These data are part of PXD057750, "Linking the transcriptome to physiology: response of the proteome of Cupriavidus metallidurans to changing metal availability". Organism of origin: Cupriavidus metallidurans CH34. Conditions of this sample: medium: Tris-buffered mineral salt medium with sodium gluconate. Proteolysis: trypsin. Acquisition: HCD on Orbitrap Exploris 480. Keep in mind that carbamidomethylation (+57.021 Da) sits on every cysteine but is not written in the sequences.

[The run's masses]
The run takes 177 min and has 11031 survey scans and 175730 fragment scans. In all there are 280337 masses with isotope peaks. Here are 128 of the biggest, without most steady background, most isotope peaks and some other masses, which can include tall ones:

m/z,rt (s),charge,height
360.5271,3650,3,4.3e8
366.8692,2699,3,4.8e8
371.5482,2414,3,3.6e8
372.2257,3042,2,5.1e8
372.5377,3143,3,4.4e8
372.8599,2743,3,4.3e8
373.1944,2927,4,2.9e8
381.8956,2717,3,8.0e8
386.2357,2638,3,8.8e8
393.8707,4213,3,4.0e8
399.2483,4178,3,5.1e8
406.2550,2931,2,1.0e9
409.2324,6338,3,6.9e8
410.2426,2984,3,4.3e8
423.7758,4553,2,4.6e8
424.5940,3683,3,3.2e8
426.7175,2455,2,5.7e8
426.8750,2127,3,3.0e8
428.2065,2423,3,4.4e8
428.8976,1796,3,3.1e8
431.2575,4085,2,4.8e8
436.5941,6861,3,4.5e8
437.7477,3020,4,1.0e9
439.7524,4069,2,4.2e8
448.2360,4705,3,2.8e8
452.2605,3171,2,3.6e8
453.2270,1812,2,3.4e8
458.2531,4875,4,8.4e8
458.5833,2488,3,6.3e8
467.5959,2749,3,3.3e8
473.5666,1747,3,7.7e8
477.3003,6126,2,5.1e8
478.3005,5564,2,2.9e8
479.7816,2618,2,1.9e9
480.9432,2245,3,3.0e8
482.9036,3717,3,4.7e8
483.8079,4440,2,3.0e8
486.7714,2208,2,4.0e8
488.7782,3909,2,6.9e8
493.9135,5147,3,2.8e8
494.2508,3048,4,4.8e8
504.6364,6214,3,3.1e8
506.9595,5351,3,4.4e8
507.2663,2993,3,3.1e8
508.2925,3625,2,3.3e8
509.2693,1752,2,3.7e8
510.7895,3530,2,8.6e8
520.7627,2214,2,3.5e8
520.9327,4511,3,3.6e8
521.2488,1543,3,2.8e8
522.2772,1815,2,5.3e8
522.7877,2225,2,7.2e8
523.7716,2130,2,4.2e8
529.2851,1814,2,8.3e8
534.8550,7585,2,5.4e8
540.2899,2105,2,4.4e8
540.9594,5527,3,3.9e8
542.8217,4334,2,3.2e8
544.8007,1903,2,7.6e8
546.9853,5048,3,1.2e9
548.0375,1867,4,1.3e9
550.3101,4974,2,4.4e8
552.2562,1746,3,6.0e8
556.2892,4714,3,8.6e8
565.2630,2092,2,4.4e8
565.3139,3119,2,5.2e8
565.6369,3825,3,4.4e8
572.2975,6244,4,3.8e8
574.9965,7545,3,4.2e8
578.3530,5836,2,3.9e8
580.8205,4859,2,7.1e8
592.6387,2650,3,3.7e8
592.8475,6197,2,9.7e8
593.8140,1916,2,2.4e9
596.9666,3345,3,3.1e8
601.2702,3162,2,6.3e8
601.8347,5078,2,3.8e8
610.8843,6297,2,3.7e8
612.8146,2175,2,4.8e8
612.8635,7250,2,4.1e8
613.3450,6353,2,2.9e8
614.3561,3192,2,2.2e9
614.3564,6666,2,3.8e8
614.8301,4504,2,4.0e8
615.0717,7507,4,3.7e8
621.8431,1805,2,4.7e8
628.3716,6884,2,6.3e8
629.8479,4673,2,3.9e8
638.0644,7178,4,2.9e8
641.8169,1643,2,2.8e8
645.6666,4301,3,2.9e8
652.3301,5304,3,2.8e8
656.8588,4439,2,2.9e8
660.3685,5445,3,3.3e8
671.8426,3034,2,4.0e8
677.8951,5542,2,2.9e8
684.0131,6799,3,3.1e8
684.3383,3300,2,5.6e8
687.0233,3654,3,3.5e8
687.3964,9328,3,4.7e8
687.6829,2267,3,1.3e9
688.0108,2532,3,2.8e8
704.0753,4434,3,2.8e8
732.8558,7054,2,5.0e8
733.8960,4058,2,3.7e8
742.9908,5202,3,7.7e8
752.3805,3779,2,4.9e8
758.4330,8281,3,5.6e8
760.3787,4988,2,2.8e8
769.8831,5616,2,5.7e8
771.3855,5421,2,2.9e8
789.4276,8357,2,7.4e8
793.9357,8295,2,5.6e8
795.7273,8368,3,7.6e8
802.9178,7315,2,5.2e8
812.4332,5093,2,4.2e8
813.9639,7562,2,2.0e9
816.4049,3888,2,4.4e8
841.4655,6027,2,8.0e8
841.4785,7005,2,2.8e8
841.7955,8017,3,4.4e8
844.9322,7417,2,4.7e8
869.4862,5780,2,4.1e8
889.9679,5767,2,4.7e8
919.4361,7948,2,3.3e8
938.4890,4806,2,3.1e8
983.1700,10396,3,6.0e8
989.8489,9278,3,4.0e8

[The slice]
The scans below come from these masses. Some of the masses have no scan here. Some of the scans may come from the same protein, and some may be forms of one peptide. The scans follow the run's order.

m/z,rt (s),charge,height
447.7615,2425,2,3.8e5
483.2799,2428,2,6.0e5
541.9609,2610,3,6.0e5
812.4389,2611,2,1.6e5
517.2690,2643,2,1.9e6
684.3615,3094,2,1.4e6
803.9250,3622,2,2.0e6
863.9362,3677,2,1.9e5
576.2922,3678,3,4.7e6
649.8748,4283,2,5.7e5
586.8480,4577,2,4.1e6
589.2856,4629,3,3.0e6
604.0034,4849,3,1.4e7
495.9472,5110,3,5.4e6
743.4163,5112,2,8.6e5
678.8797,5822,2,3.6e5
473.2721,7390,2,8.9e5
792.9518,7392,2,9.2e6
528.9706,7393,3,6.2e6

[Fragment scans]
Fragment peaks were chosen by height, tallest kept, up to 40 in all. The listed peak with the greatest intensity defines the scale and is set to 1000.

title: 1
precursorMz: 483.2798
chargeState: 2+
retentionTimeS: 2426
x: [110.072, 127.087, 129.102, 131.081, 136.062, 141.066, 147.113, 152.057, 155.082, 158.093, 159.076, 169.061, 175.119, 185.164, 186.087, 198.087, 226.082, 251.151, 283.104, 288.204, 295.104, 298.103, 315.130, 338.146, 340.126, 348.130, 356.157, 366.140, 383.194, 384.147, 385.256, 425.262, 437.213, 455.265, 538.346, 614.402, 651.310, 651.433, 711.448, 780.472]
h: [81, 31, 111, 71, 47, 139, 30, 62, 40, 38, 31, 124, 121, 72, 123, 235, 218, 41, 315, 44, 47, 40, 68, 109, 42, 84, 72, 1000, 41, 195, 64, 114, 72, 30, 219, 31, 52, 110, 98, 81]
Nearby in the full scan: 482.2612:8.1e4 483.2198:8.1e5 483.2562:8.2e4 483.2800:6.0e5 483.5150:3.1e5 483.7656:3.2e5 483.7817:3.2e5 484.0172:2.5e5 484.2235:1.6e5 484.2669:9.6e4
Marked peaks: y_1 = 175.119, y_2 = 288.204, y_3 = 425.262, y_4 = 538.346, y_5 = 651.433, y_6 = 780.472, b_2 = 186.087, b_3 = 315.130, b_2-NH3 = 169.061, b_3-NH3 = 298.103, a_2 = 158.093, immonium H = 110.072
Peptide: ANEILHIR [confident]
Source protein: Transcriptional regulator, Xre/Cro/CI family (Rmet_4110, Q1LFU9)

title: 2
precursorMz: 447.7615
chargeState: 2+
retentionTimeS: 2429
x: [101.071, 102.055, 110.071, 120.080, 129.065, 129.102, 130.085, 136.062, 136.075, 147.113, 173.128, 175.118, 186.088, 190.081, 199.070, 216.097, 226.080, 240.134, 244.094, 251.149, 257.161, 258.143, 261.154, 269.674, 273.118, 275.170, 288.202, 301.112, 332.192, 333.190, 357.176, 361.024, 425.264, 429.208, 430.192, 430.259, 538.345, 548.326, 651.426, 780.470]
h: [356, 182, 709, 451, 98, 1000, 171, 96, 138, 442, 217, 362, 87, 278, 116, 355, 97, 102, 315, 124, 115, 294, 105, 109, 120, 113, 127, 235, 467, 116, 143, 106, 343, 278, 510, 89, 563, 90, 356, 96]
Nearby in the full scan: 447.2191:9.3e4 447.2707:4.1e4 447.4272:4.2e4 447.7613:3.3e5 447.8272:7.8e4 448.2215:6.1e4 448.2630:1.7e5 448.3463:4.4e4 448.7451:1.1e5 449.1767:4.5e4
Compared with scan 1, this peptide measures about 71.04 Da lighter. Shared peaks include that scan's y_1, y_2, y_3, y_4, y_5 and y_6. Shifted by that mass: scan 1's b_3 to 244.094 (b_2 here).
Marked peaks: y_1 = 175.118, y_2 = 288.202, y_3 = 425.264, y_4 = 538.345, y_4++ = 269.674, y_5 = 651.426, y_6 = 780.470, b_2 = 244.094, b_3 = 357.176, b_2-H2O = 226.080, a_2 = 216.097, immonium E = 102.055, immonium H = 110.071
Peptide: NEILHIR [confident]
Source protein: Transcriptional regulator, Xre/Cro/CI family (Rmet_4110, Q1LFU9)

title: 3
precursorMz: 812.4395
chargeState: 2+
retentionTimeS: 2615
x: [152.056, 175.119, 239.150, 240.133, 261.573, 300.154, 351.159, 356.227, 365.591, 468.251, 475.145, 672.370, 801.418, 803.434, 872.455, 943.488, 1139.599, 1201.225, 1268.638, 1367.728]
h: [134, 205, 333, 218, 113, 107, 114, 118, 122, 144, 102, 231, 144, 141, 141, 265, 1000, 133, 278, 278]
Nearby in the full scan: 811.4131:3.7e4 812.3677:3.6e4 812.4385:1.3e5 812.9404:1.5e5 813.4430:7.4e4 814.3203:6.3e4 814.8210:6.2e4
Marked peaks: y_1 = 175.119, y_6 = 672.370, y_7 = 801.418, y_8 = 872.455, y_9 = 943.488, y_11 = 1139.599, y_12 = 1268.638, y_13 = 1367.728, b_3 = 356.227, b_2-H2O = 239.150, b_2-NH3 = 240.133, b_4-NH3 = 468.251, precursor-H2O++ = 803.434
Peptide: QKVEPVAAEPSIAER [confident]
Source protein: Transcriptional regulator, Xre/Cro/CI family (Rmet_4110, Q1LFU9)

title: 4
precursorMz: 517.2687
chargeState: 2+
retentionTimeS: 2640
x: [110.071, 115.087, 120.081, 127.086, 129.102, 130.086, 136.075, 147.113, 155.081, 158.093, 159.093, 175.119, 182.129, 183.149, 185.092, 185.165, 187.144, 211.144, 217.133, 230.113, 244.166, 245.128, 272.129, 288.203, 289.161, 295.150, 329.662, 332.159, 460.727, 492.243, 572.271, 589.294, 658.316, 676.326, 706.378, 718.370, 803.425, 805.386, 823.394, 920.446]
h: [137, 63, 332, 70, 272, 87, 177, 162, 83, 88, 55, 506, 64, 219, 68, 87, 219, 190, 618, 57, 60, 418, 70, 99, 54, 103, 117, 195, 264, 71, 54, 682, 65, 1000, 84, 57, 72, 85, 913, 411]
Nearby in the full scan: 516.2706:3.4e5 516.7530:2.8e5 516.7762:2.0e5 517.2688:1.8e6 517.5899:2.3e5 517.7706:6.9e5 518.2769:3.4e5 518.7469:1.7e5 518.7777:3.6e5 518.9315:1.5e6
Marked peaks: y_1 = 175.119, y_4 = 492.243, y_5 = 589.294, y_5++ = 295.150, y_6 = 676.326, y_7 = 823.394, y_8 = 920.446, y_8++ = 460.727, b_2 = 211.144, y_1-NH3 = 158.093, y_5-NH3 = 572.271, y_6-H2O = 658.316, y_6-H2O++ = 329.662, y_7-H2O = 805.386, a_2 = 183.149, int SP = 185.092, int PF-CO = 217.133, int PF = 245.128, int PFS = 332.159, immonium F = 120.081
Peptide: IPFSPSTER [confident]
Source protein: Transcriptional regulator, Xre/Cro/CI family (Rmet_4110, Q1LFU9)

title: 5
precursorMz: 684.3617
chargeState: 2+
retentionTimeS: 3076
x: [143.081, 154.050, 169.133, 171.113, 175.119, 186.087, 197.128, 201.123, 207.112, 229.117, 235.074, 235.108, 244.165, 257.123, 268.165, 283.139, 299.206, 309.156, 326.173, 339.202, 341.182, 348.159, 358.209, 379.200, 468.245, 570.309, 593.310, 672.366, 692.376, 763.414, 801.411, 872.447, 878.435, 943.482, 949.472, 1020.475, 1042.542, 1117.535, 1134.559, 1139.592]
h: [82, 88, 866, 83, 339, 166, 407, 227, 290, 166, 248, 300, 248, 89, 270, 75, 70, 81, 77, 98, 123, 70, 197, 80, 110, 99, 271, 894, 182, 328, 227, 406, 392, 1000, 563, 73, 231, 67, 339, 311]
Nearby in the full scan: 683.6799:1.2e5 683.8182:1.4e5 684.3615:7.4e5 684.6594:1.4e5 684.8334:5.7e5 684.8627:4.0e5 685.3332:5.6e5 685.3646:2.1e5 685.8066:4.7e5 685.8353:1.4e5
Relative to scan 3, this peptide measures about 256.16 Da lighter. Shared peaks include that scan's y_1, y_6, y_7, y_8, y_9 and y_11.
Marked peaks: y_1 = 175.119, y_6 = 672.366, y_7 = 801.411, y_8 = 872.447, y_9 = 943.482, y_10 = 1042.542, y_11 = 1139.592, y_11++ = 570.309, b_2 = 229.117, b_3 = 326.173, a_2 = 201.123, int PVA = 268.165, int PVAA = 339.202, int PVAAE = 468.245
Peptide: VEPVAAEPSIAER [confident]
Source protein: Transcriptional regulator, Xre/Cro/CI family (Rmet_4110, Q1LFU9)
Likely interfering peptide: YAGQADAVSTVMR, charge 2, m/z 684.83; its peaks: b_2 = 235.108, y_5 = 593.310, y_6 = 692.376, y_7 = 763.414, y_8 = 878.435, y_9 = 949.472, y_11 = 1134.559

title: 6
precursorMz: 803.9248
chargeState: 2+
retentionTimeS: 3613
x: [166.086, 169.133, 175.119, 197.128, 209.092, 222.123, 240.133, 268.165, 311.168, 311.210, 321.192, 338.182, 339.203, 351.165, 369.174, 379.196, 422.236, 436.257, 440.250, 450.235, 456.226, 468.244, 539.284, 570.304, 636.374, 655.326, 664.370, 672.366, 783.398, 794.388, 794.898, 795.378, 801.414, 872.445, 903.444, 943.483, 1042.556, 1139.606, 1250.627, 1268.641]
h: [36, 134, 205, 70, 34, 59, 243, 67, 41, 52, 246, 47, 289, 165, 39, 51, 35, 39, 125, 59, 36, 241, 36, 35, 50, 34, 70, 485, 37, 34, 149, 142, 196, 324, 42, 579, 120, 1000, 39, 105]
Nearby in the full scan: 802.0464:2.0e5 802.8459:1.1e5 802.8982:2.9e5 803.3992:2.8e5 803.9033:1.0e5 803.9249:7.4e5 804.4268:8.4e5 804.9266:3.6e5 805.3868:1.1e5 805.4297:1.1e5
Relative to scan 3, the neutral mass is about 17.03 Da lighter. Recurring here: that scan's y_1, y_6, y_7, y_8, y_9, y_11 and y_12. Shifted by that mass: scan 3's b_3 to 339.203.
Marked peaks: y_1 = 175.119, y_6 = 672.366, y_7 = 801.414, y_8 = 872.445, y_9 = 943.483, y_10 = 1042.556, y_11 = 1139.606, y_11++ = 570.304, y_12 = 1268.641, b_2 = 240.133, b_3 = 339.203, b_4 = 468.244, b_6 = 664.370, y_7-H2O = 783.398, y_12-H2O = 1250.627, b_2-H2O = 222.123, b_3-H2O = 321.192, b_4-H2O = 450.235, a_3 = 311.210, a_4 = 440.250, a_6 = 636.374, int PV-CO = 169.133, int PV = 197.128, int PVA = 268.165, int AAEP = 369.174
Peptide: [Gln->pyro-Glu]-QKVEPVAAEPSIAER [confident]
Source protein: Transcriptional regulator, Xre/Cro/CI family (Rmet_4110, Q1LFU9)

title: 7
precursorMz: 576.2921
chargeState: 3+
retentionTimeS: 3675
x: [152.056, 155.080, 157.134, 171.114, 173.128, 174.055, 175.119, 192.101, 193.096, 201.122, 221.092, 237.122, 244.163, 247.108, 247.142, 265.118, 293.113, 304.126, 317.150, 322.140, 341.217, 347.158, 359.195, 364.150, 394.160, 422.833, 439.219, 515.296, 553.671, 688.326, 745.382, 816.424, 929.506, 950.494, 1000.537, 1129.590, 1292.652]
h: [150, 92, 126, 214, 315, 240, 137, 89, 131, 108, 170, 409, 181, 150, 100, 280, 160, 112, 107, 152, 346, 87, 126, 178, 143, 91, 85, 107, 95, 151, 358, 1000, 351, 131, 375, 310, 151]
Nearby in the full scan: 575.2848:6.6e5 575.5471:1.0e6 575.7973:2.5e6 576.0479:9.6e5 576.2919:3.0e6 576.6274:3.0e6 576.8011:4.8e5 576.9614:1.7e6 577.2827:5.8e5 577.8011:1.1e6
Marked peaks: y_3 = 359.195, y_4 = 515.296, y_6 = 745.382, y_7 = 816.424, y_8 = 929.506, y_9 = 1000.537, y_10 = 1129.590, y_11 = 1292.652, b_2 = 171.114, int GYT = 322.140, int YEA = 364.150, int TYE = 394.160
Peptide: LGYTYEAIATERPDK [confident]
Source protein: Transcriptional regulator, Xre/Cro/CI family (Rmet_4110, Q1LFU9)

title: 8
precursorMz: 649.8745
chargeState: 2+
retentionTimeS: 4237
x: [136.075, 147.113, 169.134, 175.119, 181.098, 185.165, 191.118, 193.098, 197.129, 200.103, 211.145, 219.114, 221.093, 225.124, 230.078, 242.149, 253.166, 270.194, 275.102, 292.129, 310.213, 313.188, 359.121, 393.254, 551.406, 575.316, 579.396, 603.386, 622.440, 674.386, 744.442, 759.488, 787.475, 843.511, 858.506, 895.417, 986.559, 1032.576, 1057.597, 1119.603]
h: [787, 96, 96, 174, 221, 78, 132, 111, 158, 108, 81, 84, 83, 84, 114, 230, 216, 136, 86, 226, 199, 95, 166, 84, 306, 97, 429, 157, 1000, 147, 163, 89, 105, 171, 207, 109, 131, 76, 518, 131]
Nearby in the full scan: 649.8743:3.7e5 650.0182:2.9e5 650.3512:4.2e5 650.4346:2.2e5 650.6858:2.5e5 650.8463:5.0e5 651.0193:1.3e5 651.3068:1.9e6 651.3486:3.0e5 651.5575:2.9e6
Marked peaks: y_1 = 175.119, y_5 = 575.316, y_6 = 674.386, y_7 = 787.475, y_8 = 858.506, y_9 = 986.559, y_10 = 1057.597, b_2 = 242.149, b_3 = 313.188, b_2-NH3 = 225.124
Peptide: IQAQALVVVSDR [confident]
Source protein: Transcriptional regulator, Xre/Cro/CI family (Rmet_4110, Q1LFU9)

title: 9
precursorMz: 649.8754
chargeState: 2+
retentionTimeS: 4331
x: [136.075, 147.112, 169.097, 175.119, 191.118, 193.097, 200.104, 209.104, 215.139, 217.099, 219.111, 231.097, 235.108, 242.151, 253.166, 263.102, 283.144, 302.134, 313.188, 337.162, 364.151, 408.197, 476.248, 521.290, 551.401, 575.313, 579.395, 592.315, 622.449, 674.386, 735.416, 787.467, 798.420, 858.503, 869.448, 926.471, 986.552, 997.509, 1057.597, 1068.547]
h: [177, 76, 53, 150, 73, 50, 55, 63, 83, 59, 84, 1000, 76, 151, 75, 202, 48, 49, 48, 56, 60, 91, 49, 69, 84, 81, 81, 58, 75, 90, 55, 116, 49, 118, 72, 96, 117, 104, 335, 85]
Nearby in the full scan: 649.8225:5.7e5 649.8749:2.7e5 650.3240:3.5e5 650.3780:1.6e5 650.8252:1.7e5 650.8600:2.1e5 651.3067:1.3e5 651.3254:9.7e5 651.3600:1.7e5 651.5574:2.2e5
Same precursor as scan 8, but 2 min later. The peaks in common include that scan's b_3, y_1, y_5, y_6, y_7, y_8, y_9 and y_10.
Marked peaks: y_1 = 175.119, y_4 = 476.248, y_5 = 575.313, y_6 = 674.386, y_7 = 787.467, y_8 = 858.503, y_9 = 986.552, y_10 = 1057.597, b_2 = 242.151, b_3 = 313.188, int VSD = 302.134
Peptide: IQAQALVVVSDR [confident]
Source protein: Transcriptional regulator, Xre/Cro/CI family (Rmet_4110, Q1LFU9)

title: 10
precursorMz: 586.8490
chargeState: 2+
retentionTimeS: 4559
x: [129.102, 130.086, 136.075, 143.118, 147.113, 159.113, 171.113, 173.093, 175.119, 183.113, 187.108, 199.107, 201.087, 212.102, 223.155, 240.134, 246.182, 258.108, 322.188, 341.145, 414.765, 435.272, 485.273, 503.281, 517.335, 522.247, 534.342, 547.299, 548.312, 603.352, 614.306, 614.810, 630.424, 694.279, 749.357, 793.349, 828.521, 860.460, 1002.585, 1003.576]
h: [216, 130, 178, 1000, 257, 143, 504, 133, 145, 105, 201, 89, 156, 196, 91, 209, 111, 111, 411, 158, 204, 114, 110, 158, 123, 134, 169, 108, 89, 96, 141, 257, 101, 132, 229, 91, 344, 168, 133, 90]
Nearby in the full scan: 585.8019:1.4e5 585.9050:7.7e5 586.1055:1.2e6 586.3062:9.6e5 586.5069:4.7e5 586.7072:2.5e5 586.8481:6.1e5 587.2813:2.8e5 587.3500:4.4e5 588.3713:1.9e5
Marked peaks: y_1 = 147.113, y_5 = 517.335, y_6 = 630.424, y_8 = 828.521, y_8++ = 414.765, y_10 = 1002.585, b_2 = 171.113, y_1-H2O = 129.102, y_1-NH3 = 130.086, b_3-H2O = 240.134, a_2 = 143.118
Peptide: GLSSPTIGTVLK [probable]
Source protein: Transcriptional regulator, Xre/Cro/CI family (Rmet_4110, Q1LFU9)

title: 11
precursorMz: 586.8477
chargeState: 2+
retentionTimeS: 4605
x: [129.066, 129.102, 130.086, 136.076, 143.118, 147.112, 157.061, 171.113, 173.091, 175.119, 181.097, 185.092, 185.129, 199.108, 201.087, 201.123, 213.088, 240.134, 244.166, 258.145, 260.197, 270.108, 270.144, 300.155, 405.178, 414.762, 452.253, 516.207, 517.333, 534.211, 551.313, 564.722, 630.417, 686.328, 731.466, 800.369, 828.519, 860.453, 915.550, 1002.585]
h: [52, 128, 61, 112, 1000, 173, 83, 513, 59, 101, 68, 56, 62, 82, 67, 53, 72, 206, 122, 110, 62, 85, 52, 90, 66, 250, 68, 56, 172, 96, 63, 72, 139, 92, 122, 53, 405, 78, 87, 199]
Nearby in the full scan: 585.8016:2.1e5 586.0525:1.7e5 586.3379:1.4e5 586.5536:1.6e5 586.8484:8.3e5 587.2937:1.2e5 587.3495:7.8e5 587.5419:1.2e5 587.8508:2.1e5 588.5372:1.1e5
The same precursor as scan 10. Recurring here: that scan's b_2, y_1, y_5, y_6, y_8, y_8++ and y_10.
Marked peaks: y_1 = 147.112, y_2 = 260.197, y_5 = 517.333, y_6 = 630.417, y_7 = 731.466, y_8 = 828.519, y_8++ = 414.762, y_9 = 915.550, y_10 = 1002.585, b_2 = 171.113, b_3 = 258.145, y_1-H2O = 129.102, y_1-NH3 = 130.086, b_3-H2O = 240.134, a_2 = 143.118, int PT-H2O = 181.097, int SP = 185.092, int PT = 199.108, int LS = 201.123
Peptide: GLSSPTIGTVLK [confident]
Source protein: Transcriptional regulator, Xre/Cro/CI family (Rmet_4110, Q1LFU9)

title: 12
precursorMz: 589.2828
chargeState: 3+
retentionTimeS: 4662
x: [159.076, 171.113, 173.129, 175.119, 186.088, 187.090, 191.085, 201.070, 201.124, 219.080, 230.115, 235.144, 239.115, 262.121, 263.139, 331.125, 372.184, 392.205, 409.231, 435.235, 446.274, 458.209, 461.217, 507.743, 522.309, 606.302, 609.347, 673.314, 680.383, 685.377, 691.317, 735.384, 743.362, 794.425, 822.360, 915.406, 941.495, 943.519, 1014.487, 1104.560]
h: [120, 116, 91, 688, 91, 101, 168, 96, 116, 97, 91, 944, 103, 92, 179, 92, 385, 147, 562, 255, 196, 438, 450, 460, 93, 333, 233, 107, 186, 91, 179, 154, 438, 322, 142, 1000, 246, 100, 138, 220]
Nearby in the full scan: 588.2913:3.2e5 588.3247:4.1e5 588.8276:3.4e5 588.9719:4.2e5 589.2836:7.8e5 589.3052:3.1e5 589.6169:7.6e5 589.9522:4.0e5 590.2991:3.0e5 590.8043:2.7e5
Marked peaks: y_1 = 175.119, y_3 = 409.231, y_4 = 522.309, y_5 = 609.347, y_6 = 680.383, y_7 = 794.425, y_8 = 941.495, y_9 = 1104.560, b_2 = 219.080, y_3-NH3 = 392.205, b_2-H2O = 201.070, a_2 = 191.085, a_3 = 262.121, int SAGD = 331.125, int SIPH = 435.235
Peptide: MSAGDSLYFNASIPHR [confident]
Source protein: Transcriptional regulator, Xre/Cro/CI family (Rmet_4110, Q1LFU9)

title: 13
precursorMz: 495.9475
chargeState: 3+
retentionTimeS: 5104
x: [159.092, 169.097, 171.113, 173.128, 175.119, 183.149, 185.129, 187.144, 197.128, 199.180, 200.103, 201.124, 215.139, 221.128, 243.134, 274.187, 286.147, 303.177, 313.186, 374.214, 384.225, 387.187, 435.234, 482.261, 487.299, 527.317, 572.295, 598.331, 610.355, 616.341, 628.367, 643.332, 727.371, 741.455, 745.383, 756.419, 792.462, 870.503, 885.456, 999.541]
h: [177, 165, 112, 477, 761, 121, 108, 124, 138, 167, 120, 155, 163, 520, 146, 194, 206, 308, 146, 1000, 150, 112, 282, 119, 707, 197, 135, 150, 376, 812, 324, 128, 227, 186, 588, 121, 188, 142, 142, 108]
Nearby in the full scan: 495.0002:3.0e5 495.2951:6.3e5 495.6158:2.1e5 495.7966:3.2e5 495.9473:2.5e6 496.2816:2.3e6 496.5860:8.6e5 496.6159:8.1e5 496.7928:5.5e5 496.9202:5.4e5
Marked peaks: y_1 = 175.119, y_2 = 303.177, y_3 = 374.214, y_4 = 487.299, y_5 = 616.341, y_6 = 745.383, b_5 = 527.317, b_6 = 628.367, b_7 = 741.455, b_9 = 999.541, y_2-NH3 = 286.147, y_5-H2O = 598.331, y_6-H2O = 727.371, b_6-H2O = 610.355, int GL = 171.113, int LA = 185.129, int LT-CO = 187.144, int LT-H2O = 197.128, int AQ = 200.103, int LT = 215.139, int LE = 243.134, int LAQ = 313.186, int N[Deamidated]GLT = 387.187
Peptide: KLN[Deamidated]GLTLEELAQR [probable]
Source protein: Transcriptional regulator, Xre/Cro/CI family (Rmet_4110, Q1LFU9)

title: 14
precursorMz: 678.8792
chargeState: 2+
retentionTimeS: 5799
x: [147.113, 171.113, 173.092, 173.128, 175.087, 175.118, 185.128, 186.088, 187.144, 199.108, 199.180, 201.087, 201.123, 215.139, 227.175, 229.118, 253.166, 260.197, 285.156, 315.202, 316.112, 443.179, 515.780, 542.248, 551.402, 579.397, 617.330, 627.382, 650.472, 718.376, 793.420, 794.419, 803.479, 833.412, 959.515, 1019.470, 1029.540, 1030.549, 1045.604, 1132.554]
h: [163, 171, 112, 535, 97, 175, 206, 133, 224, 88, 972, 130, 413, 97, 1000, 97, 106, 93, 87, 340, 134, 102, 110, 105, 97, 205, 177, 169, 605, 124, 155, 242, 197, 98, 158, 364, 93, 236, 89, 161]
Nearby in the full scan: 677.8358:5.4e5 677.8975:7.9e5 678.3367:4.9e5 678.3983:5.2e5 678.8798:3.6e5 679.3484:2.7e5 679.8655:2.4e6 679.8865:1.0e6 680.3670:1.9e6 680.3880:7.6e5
Marked peaks: y_1 = 175.118, y_8 = 959.515, b_3 = 285.156
Peptide: LNGLTLEELAQR [possible]
Source protein: Transcriptional regulator, Xre/Cro/CI family (Rmet_4110, Q1LFU9), if the peptide is right
Likely interfering peptide: LLLGEDTPEMLK, charge 2, m/z 679.87; its peaks: y_1 = 147.113, b_2 = 227.175, y_2 = 260.197, y_5 = 617.330, y_6 = 718.376, y_7 = 833.412, y_9 = 1019.470, y_10 = 1132.554

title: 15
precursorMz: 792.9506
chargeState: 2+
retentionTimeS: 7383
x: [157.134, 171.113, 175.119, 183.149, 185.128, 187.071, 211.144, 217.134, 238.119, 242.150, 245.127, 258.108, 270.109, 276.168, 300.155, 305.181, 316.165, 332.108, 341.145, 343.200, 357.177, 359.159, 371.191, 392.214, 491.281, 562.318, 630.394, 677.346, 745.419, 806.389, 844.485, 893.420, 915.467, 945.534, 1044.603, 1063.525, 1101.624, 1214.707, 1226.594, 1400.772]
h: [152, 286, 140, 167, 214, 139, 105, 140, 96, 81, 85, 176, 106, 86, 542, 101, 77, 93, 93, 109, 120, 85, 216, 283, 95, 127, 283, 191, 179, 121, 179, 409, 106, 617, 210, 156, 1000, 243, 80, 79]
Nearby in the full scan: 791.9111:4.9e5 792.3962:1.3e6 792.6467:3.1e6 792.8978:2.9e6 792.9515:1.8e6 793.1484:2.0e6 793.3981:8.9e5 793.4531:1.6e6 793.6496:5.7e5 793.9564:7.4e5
Marked peaks: y_1 = 175.119, y_2 = 276.168, y_5 = 630.394, y_6 = 745.419, y_7 = 844.485, y_8 = 945.534, y_9 = 1044.603, y_10 = 1101.624, y_11 = 1214.707, y_13 = 1400.772, b_2 = 185.128, b_3 = 300.155, b_4 = 371.191, a_2 = 157.134, a_4 = 343.200, int LG = 171.113, int AD = 187.071, int QL = 242.150, int ADA = 258.108, int DQL = 357.177
Peptide: LADALGVTVDQLITR [confident]
Source protein: Transcriptional regulator, Xre/Cro/CI family (Rmet_4110, Q1LFU9)

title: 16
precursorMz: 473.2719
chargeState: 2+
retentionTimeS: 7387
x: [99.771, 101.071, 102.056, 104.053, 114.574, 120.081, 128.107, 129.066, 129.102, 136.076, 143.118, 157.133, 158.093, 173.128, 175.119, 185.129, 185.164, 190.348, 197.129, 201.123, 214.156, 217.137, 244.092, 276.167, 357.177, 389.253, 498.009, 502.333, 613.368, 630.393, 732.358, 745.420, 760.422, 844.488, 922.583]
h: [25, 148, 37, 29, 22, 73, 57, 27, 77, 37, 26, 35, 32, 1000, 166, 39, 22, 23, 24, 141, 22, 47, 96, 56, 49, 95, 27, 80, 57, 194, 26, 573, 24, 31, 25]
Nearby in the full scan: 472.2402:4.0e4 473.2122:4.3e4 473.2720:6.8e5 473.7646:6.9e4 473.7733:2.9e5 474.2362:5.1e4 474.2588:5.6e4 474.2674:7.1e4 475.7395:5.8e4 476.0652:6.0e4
Compared with scan 15, the neutral mass is about 639.36 Da lighter. Shared peaks include that scan's y_1, y_2, y_5, y_6 and y_7.
Marked peaks: y_1 = 175.119, y_2 = 276.167, y_3 = 389.253, y_4 = 502.333, y_5 = 630.393, y_6 = 745.420, y_7 = 844.488, b_2 = 201.123, y_1-NH3 = 158.093, y_5-NH3 = 613.368, a_2 = 173.128, int DQ = 244.092, int DQL = 357.177, immonium Q = 101.071
Peptide: TVDQLITR [confident]
Source protein: Transcriptional regulator, Xre/Cro/CI family (Rmet_4110, Q1LFU9)

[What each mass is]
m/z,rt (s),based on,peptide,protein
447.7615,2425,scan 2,NEILHIR,"Transcriptional regulator, Xre/Cro/CI family (Q1LFU9)"
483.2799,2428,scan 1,ANEILHIR,"Transcriptional regulator, Xre/Cro/CI family (Q1LFU9)"
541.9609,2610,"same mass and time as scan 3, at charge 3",QKVEPVAAEPSIAER,"Transcriptional regulator, Xre/Cro/CI family (Q1LFU9)"
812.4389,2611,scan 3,QKVEPVAAEPSIAER,"Transcriptional regulator, Xre/Cro/CI family (Q1LFU9)"
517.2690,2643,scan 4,IPFSPSTER,"Transcriptional regulator, Xre/Cro/CI family (Q1LFU9)"
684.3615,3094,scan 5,VEPVAAEPSIAER,"Transcriptional regulator, Xre/Cro/CI family (Q1LFU9)"
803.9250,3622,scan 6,[Gln->pyro-Glu]-QKVEPVAAEPSIAER,"Transcriptional regulator, Xre/Cro/CI family (Q1LFU9)"
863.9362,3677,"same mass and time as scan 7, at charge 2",LGYTYEAIATERPDK,"Transcriptional regulator, Xre/Cro/CI family (Q1LFU9)"
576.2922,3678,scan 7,LGYTYEAIATERPDK,"Transcriptional regulator, Xre/Cro/CI family (Q1LFU9)"
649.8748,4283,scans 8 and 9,IQAQALVVVSDR,"Transcriptional regulator, Xre/Cro/CI family (Q1LFU9)"
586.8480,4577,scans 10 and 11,GLSSPTIGTVLK,"Transcriptional regulator, Xre/Cro/CI family (Q1LFU9)"
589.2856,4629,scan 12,MSAGDSLYFNASIPHR,"Transcriptional regulator, Xre/Cro/CI family (Q1LFU9)"
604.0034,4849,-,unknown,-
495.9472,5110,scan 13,KLN[Deamidated]GLTLEELAQR,"Transcriptional regulator, Xre/Cro/CI family (Q1LFU9)"
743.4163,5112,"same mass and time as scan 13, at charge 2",KLN[Deamidated]GLTLEELAQR,"Transcriptional regulator, Xre/Cro/CI family (Q1LFU9)"
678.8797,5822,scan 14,LNGLTLEELAQR (only a guess),"Transcriptional regulator, Xre/Cro/CI family (Q1LFU9), if the peptide is right"
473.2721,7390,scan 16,TVDQLITR,"Transcriptional regulator, Xre/Cro/CI family (Q1LFU9)"
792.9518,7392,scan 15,LADALGVTVDQLITR,"Transcriptional regulator, Xre/Cro/CI family (Q1LFU9)"
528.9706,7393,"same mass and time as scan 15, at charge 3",LADALGVTVDQLITR,"Transcriptional regulator, Xre/Cro/CI family (Q1LFU9)"

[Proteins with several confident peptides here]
- Scans 1, 2, 3, 4, 5, 6, 7, 8, 9, 10, 11, 12, 13, 15 and 16: 12 peptides of Transcriptional regulator, Xre/Cro/CI family (Rmet_4110, Q1LFU9). These scans cover residues 19-33, 39-51, 65-91, 95-102, 107-130, 176-191 and 198-209 of its 212 residues. Scan 14 may belong here too.